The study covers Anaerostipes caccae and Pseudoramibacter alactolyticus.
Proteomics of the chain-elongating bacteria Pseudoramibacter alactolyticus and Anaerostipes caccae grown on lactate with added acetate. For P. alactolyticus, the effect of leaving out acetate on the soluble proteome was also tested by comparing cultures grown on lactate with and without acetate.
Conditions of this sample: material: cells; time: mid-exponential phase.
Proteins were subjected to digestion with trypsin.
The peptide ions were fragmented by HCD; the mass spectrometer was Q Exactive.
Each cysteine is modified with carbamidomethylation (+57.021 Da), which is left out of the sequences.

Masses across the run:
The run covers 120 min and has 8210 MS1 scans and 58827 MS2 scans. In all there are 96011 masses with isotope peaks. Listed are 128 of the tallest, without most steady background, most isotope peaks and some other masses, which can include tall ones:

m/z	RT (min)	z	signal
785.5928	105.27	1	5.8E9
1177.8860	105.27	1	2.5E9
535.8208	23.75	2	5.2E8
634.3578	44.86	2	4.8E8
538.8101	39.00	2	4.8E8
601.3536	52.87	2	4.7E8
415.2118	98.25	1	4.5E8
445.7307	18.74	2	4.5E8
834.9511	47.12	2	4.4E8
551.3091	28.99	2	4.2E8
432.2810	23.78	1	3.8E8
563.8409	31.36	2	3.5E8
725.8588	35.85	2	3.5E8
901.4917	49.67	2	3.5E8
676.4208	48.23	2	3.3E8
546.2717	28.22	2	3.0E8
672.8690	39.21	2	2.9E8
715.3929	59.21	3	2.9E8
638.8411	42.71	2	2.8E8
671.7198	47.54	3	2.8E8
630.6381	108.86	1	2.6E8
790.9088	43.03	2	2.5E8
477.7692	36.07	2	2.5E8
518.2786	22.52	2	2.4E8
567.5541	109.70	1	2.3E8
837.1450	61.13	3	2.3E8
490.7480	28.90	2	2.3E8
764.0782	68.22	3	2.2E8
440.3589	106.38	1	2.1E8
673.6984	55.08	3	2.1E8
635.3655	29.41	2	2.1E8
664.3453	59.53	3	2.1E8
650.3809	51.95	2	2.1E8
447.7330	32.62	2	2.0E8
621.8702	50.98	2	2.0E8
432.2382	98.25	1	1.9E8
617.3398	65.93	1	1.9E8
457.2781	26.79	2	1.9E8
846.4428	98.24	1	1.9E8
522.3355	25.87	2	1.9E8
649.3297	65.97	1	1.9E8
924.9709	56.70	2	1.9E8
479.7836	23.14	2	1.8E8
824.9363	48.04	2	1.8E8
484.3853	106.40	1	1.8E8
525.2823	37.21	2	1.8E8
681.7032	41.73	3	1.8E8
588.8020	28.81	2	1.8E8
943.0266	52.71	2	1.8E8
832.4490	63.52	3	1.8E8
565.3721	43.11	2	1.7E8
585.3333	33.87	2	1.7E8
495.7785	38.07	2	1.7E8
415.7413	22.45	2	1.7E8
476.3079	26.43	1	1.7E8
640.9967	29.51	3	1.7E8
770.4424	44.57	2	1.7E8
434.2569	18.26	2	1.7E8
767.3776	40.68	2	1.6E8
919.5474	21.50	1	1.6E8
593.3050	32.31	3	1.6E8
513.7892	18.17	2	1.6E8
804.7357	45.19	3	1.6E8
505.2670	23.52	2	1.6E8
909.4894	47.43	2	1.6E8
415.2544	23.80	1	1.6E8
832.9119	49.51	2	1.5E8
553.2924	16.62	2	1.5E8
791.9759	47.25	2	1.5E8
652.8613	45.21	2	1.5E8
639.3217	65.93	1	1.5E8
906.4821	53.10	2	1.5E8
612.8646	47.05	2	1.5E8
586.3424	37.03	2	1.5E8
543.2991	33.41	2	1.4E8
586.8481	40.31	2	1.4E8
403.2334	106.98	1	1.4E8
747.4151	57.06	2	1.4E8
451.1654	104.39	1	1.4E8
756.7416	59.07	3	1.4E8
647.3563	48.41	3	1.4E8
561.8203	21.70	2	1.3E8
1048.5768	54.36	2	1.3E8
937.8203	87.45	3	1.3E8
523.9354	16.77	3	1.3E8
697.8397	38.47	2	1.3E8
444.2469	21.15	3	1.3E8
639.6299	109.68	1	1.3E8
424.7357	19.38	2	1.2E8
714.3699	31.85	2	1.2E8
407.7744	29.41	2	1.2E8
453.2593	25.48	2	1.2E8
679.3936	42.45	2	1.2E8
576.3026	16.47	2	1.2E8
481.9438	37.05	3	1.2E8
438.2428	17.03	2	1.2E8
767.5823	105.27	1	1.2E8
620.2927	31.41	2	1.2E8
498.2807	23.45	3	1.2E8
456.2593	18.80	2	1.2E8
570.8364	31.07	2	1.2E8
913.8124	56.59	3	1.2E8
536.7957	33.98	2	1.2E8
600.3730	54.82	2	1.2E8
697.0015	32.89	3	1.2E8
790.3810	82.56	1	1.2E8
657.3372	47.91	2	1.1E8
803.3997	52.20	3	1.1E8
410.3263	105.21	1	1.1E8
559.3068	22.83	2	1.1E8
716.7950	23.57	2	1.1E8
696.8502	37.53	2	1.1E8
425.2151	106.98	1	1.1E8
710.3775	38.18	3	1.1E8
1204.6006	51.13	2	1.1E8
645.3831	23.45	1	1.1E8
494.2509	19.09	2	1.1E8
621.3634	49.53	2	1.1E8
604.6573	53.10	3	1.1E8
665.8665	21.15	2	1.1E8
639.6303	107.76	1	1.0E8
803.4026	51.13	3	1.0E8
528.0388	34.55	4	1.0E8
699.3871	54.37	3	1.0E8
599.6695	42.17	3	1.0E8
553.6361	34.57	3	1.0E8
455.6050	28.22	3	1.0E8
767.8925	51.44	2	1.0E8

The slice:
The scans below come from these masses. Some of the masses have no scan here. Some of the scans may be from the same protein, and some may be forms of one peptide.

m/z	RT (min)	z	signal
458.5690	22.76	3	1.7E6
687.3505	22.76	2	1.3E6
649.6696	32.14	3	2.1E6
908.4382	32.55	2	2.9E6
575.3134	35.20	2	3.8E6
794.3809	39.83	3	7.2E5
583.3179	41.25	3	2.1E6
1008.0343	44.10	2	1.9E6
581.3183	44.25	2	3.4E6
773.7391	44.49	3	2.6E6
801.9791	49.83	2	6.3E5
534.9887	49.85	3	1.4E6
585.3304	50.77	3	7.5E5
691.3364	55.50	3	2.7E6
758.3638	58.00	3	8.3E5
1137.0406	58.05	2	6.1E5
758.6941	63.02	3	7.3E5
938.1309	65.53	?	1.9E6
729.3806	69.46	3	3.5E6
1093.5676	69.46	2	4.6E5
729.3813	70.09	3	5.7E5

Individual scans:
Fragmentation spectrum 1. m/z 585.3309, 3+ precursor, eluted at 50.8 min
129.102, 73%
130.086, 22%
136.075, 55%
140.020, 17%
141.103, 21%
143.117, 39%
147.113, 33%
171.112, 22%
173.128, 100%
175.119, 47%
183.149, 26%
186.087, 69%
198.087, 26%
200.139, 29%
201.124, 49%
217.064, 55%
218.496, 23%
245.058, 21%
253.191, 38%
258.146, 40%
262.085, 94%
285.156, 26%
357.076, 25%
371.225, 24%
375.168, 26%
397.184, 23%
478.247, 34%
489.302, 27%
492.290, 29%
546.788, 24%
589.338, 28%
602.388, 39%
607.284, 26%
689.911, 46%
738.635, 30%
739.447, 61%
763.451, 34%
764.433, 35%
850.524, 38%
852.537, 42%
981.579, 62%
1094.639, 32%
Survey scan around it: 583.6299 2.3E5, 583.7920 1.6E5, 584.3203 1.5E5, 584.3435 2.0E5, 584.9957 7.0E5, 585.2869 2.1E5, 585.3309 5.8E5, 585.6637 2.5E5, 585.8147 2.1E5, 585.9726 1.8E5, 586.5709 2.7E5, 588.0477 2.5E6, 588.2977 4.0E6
Leading candidate: M[Oxidation]NIGQVLEIHLSLAAK via the M+1 peak
Est. probability: 99%
Peak assignments: y1-H2O = 129.102, y1-NH3 = 130.086, y1 = 147.113, b2-CH4SO = 198.087, y2-H2O = 200.139, y2-NH3 = 201.124, b2-NH3 = 245.058, b2 = 262.085, internal NIG = 285.156, b3 = 375.168, y5 = 489.302, y6 = 602.388, y13 2+ = 689.911, y7 = 739.447, y8 = 852.537, y9 = 981.579, y10 = 1094.639

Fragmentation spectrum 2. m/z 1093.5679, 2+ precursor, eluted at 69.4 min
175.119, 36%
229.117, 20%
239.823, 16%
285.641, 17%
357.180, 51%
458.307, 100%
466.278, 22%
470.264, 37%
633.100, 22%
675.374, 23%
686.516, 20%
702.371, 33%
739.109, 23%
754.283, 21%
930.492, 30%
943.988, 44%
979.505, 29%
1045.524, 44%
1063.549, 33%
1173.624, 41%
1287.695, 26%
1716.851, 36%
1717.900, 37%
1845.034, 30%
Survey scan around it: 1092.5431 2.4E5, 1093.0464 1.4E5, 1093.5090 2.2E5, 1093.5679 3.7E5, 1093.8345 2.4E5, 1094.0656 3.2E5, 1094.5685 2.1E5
Leading candidate: DLAGLSEDVLKDLDEN[Deamidated]GIIR
Est. probability: 98%
Peak assignments: y1 = 175.119, b2 = 229.117, b4 = 357.180, y4 = 458.307, b5 = 470.264, y6 = 702.371, y8 = 930.492, y17 2+ = 943.988, y18 2+ = 979.505, y9 = 1045.524, y10 = 1173.624, y15 = 1716.851

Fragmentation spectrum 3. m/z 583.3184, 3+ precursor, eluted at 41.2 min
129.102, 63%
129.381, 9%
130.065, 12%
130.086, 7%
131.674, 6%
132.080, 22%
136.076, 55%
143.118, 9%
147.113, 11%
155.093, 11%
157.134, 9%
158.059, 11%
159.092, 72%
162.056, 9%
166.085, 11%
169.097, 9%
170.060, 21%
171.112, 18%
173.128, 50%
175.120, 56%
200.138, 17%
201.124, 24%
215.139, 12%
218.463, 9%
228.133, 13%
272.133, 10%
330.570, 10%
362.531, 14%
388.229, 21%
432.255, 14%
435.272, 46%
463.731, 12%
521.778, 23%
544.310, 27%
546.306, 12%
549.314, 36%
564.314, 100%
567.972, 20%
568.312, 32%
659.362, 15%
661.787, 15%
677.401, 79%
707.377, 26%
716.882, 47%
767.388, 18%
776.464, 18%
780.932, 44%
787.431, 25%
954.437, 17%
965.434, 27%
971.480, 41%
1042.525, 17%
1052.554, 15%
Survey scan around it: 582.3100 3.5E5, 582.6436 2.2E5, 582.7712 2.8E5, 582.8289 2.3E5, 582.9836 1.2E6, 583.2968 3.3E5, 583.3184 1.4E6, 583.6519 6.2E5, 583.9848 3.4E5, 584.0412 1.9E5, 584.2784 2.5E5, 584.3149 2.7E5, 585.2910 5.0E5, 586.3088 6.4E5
Leading candidate: WKDRVDGNVIEFLR via the M+1 peak
Est. probability: 99%
Peak assignments: imm(W) = 159.092, y1 = 175.120, y3 = 435.272, y4-H2O = 546.306, y4 = 564.314, y11 2+ = 659.362, y5 = 677.401, y12 2+ = 716.882, y6 = 776.464, y13 2+ = 780.932, b8-NH3 = 954.437, b8 = 971.480

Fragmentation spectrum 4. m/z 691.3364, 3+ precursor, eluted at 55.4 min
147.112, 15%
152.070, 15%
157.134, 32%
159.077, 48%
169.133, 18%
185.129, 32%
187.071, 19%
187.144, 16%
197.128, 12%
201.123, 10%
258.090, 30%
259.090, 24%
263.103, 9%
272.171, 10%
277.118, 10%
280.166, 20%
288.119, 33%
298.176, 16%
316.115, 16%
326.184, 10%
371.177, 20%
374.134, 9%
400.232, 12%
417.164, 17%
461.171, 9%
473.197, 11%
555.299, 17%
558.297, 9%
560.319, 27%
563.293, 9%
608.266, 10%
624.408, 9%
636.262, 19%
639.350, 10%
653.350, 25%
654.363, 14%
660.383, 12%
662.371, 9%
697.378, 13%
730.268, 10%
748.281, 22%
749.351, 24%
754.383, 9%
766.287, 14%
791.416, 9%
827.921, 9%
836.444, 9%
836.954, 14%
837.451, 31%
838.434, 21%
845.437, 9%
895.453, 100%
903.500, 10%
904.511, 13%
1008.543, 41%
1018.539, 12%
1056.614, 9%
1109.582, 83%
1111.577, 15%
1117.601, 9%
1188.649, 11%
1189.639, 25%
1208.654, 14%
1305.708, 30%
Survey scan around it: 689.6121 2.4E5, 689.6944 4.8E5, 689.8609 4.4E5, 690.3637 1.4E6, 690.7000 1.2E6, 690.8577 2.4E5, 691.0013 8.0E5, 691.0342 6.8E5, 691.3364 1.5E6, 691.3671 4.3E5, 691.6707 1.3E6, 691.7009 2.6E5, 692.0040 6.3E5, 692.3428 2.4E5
Leading candidate: TGEEFDSPVTIGFMHYLK via the M+1 peak
Est. probability: 99%
Peak assignments: y1 = 147.112, b2 = 159.077, internal PV-CO = 169.133, internal GE = 187.071, internal PV = 197.128, internal VT = 201.123, internal FD = 263.103, internal EF = 277.118, internal PVT-H2O = 280.166, b3 = 288.119, internal PVT = 298.176, internal GEE = 316.115, b4 = 417.164, internal GFMH = 473.197, y9 2+ = 555.299, y4 = 560.319, y11 2+ = 653.350, b7-H2O = 748.281, y13 2+ = 754.383, b7 = 766.287, y14 2+ = 827.921, y6 = 838.434, y7 = 895.453, y8 = 1008.543, y9 = 1109.582, y10 = 1208.654, y11 = 1305.708

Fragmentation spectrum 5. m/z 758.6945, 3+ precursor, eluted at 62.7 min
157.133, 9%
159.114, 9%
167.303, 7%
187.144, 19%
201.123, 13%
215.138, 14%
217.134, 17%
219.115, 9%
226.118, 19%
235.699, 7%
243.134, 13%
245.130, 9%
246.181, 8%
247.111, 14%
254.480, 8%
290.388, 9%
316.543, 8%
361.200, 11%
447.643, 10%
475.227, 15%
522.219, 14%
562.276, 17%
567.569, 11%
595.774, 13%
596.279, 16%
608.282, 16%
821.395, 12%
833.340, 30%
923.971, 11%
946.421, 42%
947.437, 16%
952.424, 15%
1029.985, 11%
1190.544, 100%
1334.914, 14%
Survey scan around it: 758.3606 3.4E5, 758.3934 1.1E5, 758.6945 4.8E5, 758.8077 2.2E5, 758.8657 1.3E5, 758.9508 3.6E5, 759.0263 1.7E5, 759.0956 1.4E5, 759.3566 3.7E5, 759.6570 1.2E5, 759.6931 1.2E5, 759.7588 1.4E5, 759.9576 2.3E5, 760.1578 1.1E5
Leading candidate: M[Oxidation]VFSVATSMIPFLENDDANR via the M+1 peak
Est. probability: 90%
Peak assignments: internal LE-CO = 215.138, a2 = 219.115, internal LE = 243.134, internal MI = 245.130, b2 = 247.111, y4 = 475.227, y10 2+ = 595.774, y10 2+ isotope = 596.279, y7 = 833.340, y8 = 946.421, b9-H2O = 952.424, y10 = 1190.544

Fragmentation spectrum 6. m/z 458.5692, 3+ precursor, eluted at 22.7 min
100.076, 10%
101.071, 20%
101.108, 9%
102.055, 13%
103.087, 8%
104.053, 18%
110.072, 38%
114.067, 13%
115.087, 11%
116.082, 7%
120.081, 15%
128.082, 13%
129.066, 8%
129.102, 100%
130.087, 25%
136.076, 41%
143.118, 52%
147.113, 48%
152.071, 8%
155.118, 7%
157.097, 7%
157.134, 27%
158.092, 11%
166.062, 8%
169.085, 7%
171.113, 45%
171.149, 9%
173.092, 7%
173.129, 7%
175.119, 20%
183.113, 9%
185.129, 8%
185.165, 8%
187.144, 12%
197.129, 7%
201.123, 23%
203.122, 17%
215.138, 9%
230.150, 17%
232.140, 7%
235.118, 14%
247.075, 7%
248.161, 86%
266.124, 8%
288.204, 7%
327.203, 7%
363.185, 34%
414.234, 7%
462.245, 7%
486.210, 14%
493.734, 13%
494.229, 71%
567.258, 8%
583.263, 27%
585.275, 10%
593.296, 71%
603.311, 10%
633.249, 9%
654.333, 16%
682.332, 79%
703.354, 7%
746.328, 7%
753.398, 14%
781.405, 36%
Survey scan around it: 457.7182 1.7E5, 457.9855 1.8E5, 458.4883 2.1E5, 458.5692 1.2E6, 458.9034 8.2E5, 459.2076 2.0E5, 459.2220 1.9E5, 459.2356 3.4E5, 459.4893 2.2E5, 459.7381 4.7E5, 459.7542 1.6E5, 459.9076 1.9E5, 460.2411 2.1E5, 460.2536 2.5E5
Leading candidate: VPHGAYGVVMDTK
Est. probability: 99%
Peak assignments: internal GA-CO = 101.071, imm(K) = 101.108, imm(M) = 104.053, imm(H) = 110.072, internal GA = 129.066, y1-H2O = 129.102, y1-NH3 = 130.087, imm(Y) = 136.076, y1 = 147.113, internal GV = 157.097, y3-H2O 2+ = 173.092, b2 = 197.129, y2-H2O = 230.150, internal PH = 235.118, internal MD = 247.075, y2 = 248.161, internal HGA = 266.124, y3 = 363.185, b5 = 462.245, y4 = 494.229, internal PHGAYG = 583.263, y5 = 593.296, a7 = 654.333, b7 = 682.332, b8 = 781.405

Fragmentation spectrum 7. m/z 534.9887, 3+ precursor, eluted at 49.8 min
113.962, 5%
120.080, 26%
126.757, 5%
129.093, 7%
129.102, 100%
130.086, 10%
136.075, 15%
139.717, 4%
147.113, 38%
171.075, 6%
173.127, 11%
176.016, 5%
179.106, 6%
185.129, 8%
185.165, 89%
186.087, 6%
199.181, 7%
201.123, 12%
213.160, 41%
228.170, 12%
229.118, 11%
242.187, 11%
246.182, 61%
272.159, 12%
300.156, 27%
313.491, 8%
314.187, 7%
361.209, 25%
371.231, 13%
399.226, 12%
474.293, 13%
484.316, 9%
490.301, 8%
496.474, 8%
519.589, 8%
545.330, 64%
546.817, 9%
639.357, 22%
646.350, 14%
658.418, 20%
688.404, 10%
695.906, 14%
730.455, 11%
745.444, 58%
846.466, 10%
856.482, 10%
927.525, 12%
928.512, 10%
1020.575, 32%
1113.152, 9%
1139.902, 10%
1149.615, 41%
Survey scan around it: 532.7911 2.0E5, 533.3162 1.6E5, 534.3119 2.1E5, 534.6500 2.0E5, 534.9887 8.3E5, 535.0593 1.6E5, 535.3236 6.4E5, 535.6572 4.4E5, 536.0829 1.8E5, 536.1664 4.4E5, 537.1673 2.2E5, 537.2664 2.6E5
Leading candidate: VLLKEFQSLALDVK
Est. probability: 99%
Peak assignments: imm(F) = 120.080, y1-H2O = 129.102, y1-NH3 = 130.086, y1 = 147.113, internal SL-CO = 173.127, internal LA = 185.129, a2 = 185.165, internal SL = 201.123, b2 = 213.160, y2-H2O = 228.170, internal LD = 229.118, internal LK = 242.187, y2 = 246.182, internal SLA = 272.159, internal ALD = 300.156, y3 = 361.209, internal LKE = 371.231, internal ALDV = 399.226, y4 = 474.293, internal LLKE = 484.316, y5 = 545.330, y11 2+ = 639.357, y6 = 658.418, y12 2+ = 695.906, b6 = 730.455, y7 = 745.444, y8-NH3 = 856.482, b8-H2O = 927.525, b8-NH3 = 928.512, y9 = 1020.575, y10 = 1149.615

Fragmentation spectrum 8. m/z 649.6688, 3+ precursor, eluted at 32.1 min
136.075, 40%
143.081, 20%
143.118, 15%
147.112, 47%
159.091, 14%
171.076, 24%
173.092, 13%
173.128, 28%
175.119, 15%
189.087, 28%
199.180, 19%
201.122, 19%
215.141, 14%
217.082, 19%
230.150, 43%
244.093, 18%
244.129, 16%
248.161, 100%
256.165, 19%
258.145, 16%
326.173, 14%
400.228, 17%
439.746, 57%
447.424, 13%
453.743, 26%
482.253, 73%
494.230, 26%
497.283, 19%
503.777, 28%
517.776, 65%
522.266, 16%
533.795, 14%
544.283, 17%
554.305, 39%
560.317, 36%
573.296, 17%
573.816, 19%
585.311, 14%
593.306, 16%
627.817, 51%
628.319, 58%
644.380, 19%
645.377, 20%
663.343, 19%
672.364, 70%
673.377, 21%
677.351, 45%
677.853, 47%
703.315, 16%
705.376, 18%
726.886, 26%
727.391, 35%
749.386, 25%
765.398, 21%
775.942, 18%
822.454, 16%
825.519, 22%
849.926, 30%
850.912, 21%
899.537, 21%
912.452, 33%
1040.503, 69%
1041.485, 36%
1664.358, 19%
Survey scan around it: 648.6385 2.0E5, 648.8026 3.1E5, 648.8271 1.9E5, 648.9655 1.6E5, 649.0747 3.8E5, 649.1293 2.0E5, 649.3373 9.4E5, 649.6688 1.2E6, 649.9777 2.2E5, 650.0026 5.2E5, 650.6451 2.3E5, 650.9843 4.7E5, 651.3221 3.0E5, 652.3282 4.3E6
Leading candidate: DTSLRVPHGAYGVVMDTK via the M+1 peak
Est. probability: 99%
Peak assignments: imm(Y) = 136.075, y1 = 147.112, y3-H2O 2+ = 173.092, internal SL-CO = 173.128, a2 = 189.087, internal SL = 201.122, b2 = 217.082, y2-H2O = 230.150, y2 = 248.161, internal GVV = 256.165, b8 2+ = 453.743, b9 2+ = 482.253, y4 = 494.230, b10 2+ = 517.776, b5 = 573.296, y5 = 593.306, b12 2+ = 627.817, b12 2+ isotope = 628.319, b6 = 672.364, b13 2+ = 677.351, b13 2+ isotope = 677.853, b14 2+ = 726.886, b14 2+ isotope = 727.391, y7 = 749.386, y14 2+ = 765.398, b16 2+ = 849.926, y8 = 912.452, y10 = 1040.503

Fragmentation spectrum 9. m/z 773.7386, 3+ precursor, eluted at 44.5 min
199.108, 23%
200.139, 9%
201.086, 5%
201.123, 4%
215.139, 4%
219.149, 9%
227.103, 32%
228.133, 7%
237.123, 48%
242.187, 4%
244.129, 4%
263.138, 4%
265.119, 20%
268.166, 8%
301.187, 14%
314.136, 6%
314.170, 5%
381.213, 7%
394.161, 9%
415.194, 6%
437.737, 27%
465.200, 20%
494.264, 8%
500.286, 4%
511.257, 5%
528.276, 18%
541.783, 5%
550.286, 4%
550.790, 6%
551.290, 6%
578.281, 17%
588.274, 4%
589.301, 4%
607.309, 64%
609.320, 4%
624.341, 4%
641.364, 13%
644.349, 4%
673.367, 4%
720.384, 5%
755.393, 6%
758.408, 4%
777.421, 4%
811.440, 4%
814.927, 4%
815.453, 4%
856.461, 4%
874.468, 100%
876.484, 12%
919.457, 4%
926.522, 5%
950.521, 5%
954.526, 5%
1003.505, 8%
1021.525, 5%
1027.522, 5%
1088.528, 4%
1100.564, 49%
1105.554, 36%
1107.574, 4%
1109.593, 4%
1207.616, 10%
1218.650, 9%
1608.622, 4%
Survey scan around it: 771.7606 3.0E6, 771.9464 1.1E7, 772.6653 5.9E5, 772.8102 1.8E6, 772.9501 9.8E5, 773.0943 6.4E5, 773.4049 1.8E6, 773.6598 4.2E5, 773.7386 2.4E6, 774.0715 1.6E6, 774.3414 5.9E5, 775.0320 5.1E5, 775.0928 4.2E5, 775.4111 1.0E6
Leading candidate: TYEAIIKGDNIPEPGIPESFK via the M+1 peak
Est. probability: 99%
Peak assignments: internal PE-CO = 199.108, internal NI-CO = 200.139, internal EA = 201.086, internal PE = 227.103, internal NI = 228.133, a2 = 237.123, internal IK = 242.187, b2 = 265.119, internal PGI = 268.166, internal PES = 314.136, internal EAI = 314.170, y3 = 381.213, b3 = 394.161, internal KGDN = 415.194, y8 2+ = 437.737, b4 = 465.200, internal PEPGI = 494.264, y10-H2O 2+ = 541.783, a5 = 550.286, y10 2+ = 550.790, y10 2+ isotope = 551.290, b5 = 578.281, y5-H2O = 589.301, y5 = 607.309, y7 = 777.421, y8 = 874.468, b8 = 876.484, y9 = 1003.505, b10-NH3 = 1088.528, y10 = 1100.564, b10 = 1105.554

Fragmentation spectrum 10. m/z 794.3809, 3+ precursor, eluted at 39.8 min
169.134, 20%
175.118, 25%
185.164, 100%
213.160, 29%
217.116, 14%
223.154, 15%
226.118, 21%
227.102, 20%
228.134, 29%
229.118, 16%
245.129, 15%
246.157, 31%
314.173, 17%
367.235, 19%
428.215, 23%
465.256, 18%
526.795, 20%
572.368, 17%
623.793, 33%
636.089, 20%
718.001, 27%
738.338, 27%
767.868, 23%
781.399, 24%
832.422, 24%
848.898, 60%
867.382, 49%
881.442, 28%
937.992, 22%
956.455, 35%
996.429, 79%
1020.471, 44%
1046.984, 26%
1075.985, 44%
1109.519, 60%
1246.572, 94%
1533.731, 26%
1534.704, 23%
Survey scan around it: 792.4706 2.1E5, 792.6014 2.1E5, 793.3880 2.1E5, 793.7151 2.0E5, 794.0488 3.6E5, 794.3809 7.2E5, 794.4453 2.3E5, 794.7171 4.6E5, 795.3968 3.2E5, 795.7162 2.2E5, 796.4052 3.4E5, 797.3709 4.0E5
Leading candidate: LVQEDVYTSVHIEEYEAEAR via the M+1 peak
Est. probability: 85%
Other possibilities: LVQ[Deamidated]EDVYTSVHIEEYEAEAR 10%
Deamidation and a 13C precursor both add about 1 Da.
Peak assignments (first sequence): y1 = 175.118, a2 = 185.164, b2 = 213.160, internal VQ = 228.134, y2 = 246.157, y10 2+ = 623.793, y6 = 738.338, y14 2+ = 848.898, y7 = 867.382, y8 = 996.429, y17 2+ = 1020.471, y18-NH3 2+ = 1075.985, y9 = 1109.519, y10 = 1246.572, y13 = 1533.731

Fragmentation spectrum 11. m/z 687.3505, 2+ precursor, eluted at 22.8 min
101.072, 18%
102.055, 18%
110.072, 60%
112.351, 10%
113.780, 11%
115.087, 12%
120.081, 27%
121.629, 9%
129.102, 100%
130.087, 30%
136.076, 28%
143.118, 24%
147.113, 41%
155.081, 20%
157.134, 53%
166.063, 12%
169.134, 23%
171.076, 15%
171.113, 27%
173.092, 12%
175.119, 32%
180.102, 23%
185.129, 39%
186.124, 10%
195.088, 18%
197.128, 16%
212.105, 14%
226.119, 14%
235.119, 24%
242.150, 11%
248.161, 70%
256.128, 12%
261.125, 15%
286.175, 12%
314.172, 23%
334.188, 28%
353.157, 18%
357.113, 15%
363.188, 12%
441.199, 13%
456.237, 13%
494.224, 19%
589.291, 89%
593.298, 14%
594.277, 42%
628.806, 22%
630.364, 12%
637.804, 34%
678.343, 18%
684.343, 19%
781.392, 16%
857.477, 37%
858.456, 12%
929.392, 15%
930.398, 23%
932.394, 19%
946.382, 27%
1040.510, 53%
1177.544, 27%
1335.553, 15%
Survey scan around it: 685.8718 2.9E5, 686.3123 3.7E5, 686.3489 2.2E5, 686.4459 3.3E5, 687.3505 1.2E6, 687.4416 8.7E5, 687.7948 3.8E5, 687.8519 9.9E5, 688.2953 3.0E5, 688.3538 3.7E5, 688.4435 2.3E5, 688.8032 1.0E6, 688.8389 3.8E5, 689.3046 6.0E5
Same neutral mass as scan 6, at another charge and at about the same time. The peaks in common include that scan's b2, b8, y1, y2, y3, y4 and y5.
Leading candidate: VPHGAYGVVMDTK
Est. probability: 99%
Peak assignments: imm(H) = 110.072, y1-H2O = 129.102, y1-NH3 = 130.087, imm(Y) = 136.076, y1 = 147.113, a2 = 169.134, internal HG = 195.088, b2 = 197.128, internal PH = 235.119, y2 = 248.161, b3 = 334.188, y3 = 363.188, y4 = 494.224, y11 2+ = 589.291, y5 = 593.298, y12-H2O 2+ = 628.806, parent-H2O 2+ = 678.343, b8 = 781.392, y10 = 1040.510

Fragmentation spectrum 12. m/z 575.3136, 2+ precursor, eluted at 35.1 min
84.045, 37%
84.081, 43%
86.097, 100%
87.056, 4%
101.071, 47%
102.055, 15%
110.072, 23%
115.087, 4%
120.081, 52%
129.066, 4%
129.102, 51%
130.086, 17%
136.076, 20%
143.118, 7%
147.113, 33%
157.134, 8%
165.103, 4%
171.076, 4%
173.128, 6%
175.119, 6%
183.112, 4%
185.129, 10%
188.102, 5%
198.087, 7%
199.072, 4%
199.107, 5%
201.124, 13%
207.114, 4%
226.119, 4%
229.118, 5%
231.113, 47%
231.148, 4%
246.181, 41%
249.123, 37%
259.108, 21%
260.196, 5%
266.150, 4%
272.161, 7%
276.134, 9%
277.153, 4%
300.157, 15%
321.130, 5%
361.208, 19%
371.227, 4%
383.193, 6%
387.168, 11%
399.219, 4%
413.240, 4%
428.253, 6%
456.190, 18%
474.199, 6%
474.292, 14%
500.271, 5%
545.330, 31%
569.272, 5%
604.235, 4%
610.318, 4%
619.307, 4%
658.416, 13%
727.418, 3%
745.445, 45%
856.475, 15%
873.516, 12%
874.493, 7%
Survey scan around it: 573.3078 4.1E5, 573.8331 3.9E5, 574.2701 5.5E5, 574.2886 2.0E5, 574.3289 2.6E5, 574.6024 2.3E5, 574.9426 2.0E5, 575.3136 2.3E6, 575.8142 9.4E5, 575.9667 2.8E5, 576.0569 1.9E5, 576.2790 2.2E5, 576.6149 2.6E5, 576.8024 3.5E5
Relative to scan 7, the neutral mass is about 453.33 Da lighter. The peaks in common include scan 7's y1, y2, y3, y4, y5, y6 and y7.
Leading candidate: EFQSLALDVK
Est. probability: 99%
Peak assignments: imm(E-H2O) = 84.045, imm(K-NH3) = 84.081, imm(L/I) = 86.097, imm(Q) = 101.071, a1 = 102.055, imm(F) = 120.081, y1-H2O = 129.102, y1-NH3 = 130.086, y1 = 147.113, internal LA-CO = 157.134, internal SL-CO = 173.128, internal SL-H2O = 183.112, internal LA = 185.129, internal SL = 201.124, internal LD = 229.118, y2 = 246.181, a2 = 249.123, b2-H2O = 259.108, internal SLA = 272.161, internal FQ = 276.134, internal ALD = 300.157, y3 = 361.208, b3-H2O = 387.168, internal LALD = 413.240, y8-H2O 2+ = 428.253, b4-H2O = 474.199, y4 = 474.292, y5 = 545.330, y6 = 658.416, y7 = 745.445, y8-NH3 = 856.475

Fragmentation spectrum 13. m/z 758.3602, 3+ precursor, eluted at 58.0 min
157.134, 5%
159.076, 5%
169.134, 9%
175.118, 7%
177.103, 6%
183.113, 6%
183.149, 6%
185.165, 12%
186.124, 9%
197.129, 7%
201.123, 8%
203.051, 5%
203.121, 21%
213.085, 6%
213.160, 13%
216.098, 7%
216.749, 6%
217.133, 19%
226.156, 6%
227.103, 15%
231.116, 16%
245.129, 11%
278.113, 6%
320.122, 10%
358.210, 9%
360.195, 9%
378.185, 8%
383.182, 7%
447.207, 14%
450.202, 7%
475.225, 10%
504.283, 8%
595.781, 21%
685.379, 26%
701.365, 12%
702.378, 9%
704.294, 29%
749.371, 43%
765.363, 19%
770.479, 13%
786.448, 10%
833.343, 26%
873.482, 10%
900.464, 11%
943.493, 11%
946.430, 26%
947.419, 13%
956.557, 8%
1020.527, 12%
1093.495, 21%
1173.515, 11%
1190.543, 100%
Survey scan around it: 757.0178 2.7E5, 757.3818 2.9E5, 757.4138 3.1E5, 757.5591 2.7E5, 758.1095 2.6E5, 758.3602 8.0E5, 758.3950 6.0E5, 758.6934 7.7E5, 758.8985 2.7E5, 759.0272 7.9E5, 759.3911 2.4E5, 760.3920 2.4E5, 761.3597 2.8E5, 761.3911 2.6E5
Leading candidate: MVFSVATSM[Oxidation]IPFLENDDANR
Est. probability: 99%
Peak assignments: y1 = 175.118, a2 = 203.121, internal PF-CO = 217.133, b2 = 231.116, internal PF = 245.129, internal IPF = 358.210, y3 = 360.195, b3 = 378.185, b4-H2O = 447.207, y4 = 475.225, y10 2+ = 595.781, y6 = 704.294, y7 = 833.343, y8 = 946.430, y9 = 1093.495, y10-NH3 = 1173.515, y10 = 1190.543

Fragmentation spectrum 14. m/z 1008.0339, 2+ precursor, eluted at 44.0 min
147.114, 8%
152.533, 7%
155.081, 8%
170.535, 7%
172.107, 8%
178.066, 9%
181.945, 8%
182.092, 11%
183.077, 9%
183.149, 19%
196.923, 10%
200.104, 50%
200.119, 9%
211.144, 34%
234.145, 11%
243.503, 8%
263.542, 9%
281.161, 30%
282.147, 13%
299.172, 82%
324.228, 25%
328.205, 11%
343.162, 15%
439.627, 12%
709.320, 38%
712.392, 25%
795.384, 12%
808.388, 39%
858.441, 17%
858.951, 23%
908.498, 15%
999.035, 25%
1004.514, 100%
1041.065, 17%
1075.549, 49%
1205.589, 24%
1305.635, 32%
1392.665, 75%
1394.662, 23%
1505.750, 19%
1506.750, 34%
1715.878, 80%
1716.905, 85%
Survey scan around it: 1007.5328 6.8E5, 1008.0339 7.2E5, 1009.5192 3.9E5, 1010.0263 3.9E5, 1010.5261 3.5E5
Leading candidate: QAVPLLSTEAPVVGTGMESK via the M+1 peak
Est. probability: 99%
Peak assignments: y1 = 147.114, a2 = 172.107, b2-H2O = 182.092, b2-NH3 = 183.077, internal PL-CO = 183.149, b2 = 200.104, internal PL = 211.144, y2 = 234.145, b3-H2O = 281.161, b3-NH3 = 282.147, b3 = 299.172, internal PLL = 324.228, y7 = 709.320, y8 = 808.388, y17 2+ = 858.441, y10 = 1004.514, y11 = 1075.549, y13 = 1305.635, y14 = 1392.665, y15 = 1505.750, y15 isotope = 1506.750, y17 = 1715.878

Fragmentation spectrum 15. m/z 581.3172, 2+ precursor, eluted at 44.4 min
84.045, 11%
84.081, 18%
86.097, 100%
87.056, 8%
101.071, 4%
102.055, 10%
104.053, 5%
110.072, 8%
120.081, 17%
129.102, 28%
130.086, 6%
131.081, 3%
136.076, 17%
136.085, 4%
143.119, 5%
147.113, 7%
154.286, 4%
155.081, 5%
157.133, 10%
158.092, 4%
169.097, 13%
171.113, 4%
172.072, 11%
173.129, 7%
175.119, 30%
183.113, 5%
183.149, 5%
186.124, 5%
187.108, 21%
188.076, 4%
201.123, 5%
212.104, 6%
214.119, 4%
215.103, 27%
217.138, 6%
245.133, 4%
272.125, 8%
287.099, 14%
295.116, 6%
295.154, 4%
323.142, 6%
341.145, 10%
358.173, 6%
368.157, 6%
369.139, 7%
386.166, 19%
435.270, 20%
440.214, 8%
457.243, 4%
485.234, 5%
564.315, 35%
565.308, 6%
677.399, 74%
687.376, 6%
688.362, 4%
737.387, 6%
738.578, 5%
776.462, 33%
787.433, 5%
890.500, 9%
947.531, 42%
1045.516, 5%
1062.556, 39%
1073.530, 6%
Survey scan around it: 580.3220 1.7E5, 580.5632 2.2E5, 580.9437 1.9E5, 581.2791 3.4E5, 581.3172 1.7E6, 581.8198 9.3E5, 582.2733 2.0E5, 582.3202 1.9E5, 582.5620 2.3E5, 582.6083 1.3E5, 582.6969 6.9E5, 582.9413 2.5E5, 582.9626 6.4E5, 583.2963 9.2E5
Leading candidate: VDGNVIEFLR
Est. probability: 99%
Peak assignments: imm(E-H2O) = 84.045, imm(L/I) = 86.097, imm(N) = 87.056, imm(E) = 102.055, imm(F) = 120.081, y1-NH3 = 158.092, internal GN = 172.072, y1 = 175.119, internal NV-CO = 186.124, a2 = 187.108, internal NV = 214.119, b2 = 215.103, b3 = 272.125, internal DGN = 287.099, a4 = 358.173, b4-H2O = 368.157, b4-NH3 = 369.139, b4 = 386.166, y3 = 435.270, a5 = 457.243, b5 = 485.234, y4 = 564.315, y5 = 677.399, y6 = 776.462, y7 = 890.500, y8 = 947.531, y9 = 1062.556

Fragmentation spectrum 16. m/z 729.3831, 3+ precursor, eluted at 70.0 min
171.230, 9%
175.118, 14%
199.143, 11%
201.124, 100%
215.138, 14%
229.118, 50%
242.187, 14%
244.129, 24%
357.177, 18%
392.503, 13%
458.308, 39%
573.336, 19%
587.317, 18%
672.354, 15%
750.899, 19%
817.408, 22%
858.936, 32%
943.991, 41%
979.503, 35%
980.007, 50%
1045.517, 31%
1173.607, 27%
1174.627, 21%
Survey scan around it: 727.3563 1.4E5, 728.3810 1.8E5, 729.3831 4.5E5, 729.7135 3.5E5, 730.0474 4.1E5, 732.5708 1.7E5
The same neutral mass as scan 2, at another charge. The peaks in common include scan 2's b2, b4, y1, y4, y9, y10, y17 2+ and y18 2+.
Leading candidate: DLAGLSEDVLKDLDEN[Deamidated]GIIR
Est. probability: 99%
Peak assignments: y1 = 175.118, a2 = 201.124, b2 = 229.118, internal LK = 242.187, internal KD = 244.129, b4 = 357.177, y4 = 458.308, y5 = 573.336, y13 2+ = 750.899, y7 = 817.408, y15 2+ = 858.936, y17 2+ = 943.991, y18 2+ = 979.503, y18 2+ isotope = 980.007, y9 = 1045.517, y10 = 1173.607

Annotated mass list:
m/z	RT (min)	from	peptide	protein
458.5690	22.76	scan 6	VPHGAYGVVMDTK	rpoB
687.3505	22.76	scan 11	VPHGAYGVVMDTK	rpoB
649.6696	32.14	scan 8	DTSLRVPHGAYGVVMDTK via the M+1 peak	rpoB
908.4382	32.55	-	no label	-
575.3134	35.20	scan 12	EFQSLALDVK	rpoB
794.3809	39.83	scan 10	LVQEDVYTSVHIEEYEAEAR via the M+1 peak	rpoB
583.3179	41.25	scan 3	WKDRVDGNVIEFLR via the M+1 peak	rpoB
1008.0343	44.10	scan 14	QAVPLLSTEAPVVGTGMESK via the M+1 peak	rpoB
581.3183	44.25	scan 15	VDGNVIEFLR	rpoB
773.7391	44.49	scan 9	TYEAIIKGDNIPEPGIPESFK via the M+1 peak	rpoB
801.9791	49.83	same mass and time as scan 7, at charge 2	VLLKEFQSLALDVK	rpoB
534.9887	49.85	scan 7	VLLKEFQSLALDVK	rpoB
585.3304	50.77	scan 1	M[Oxidation]NIGQVLEIHLSLAAK via the M+1 peak	rpoB
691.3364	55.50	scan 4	TGEEFDSPVTIGFMHYLK via the M+1 peak	rpoB
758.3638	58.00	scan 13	MVFSVATSM[Oxidation]IPFLENDDANR	rpoB
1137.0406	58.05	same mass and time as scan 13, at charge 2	MVFSVATSM[Oxidation]IPFLENDDANR	rpoB
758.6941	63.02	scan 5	M[Oxidation]VFSVATSMIPFLENDDANR via the M+1 peak	rpoB
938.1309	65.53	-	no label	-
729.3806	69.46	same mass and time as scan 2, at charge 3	DLAGLSEDVLKDLDEN[Deamidated]GIIR	rpoB
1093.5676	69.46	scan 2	DLAGLSEDVLKDLDEN[Deamidated]GIIR	rpoB
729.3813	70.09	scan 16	DLAGLSEDVLKDLDEN[Deamidated]GIIR	rpoB

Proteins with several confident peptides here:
- Scans 1, 2, 3, 4, 5, 6, 7, 8, 9, 10, 11, 12, 13, 14, 15 and 16: 13 peptides of DNA-directed RNA polymerase subunit beta (rpoB, B0MHE5, Anaerostipes caccae). These scans cover residues 678-697, 707-726, 835-854, 866-885, 928-945, 1020-1035, 1076-1089, 1116-1133 and 1203-1237 of its 1300 residues.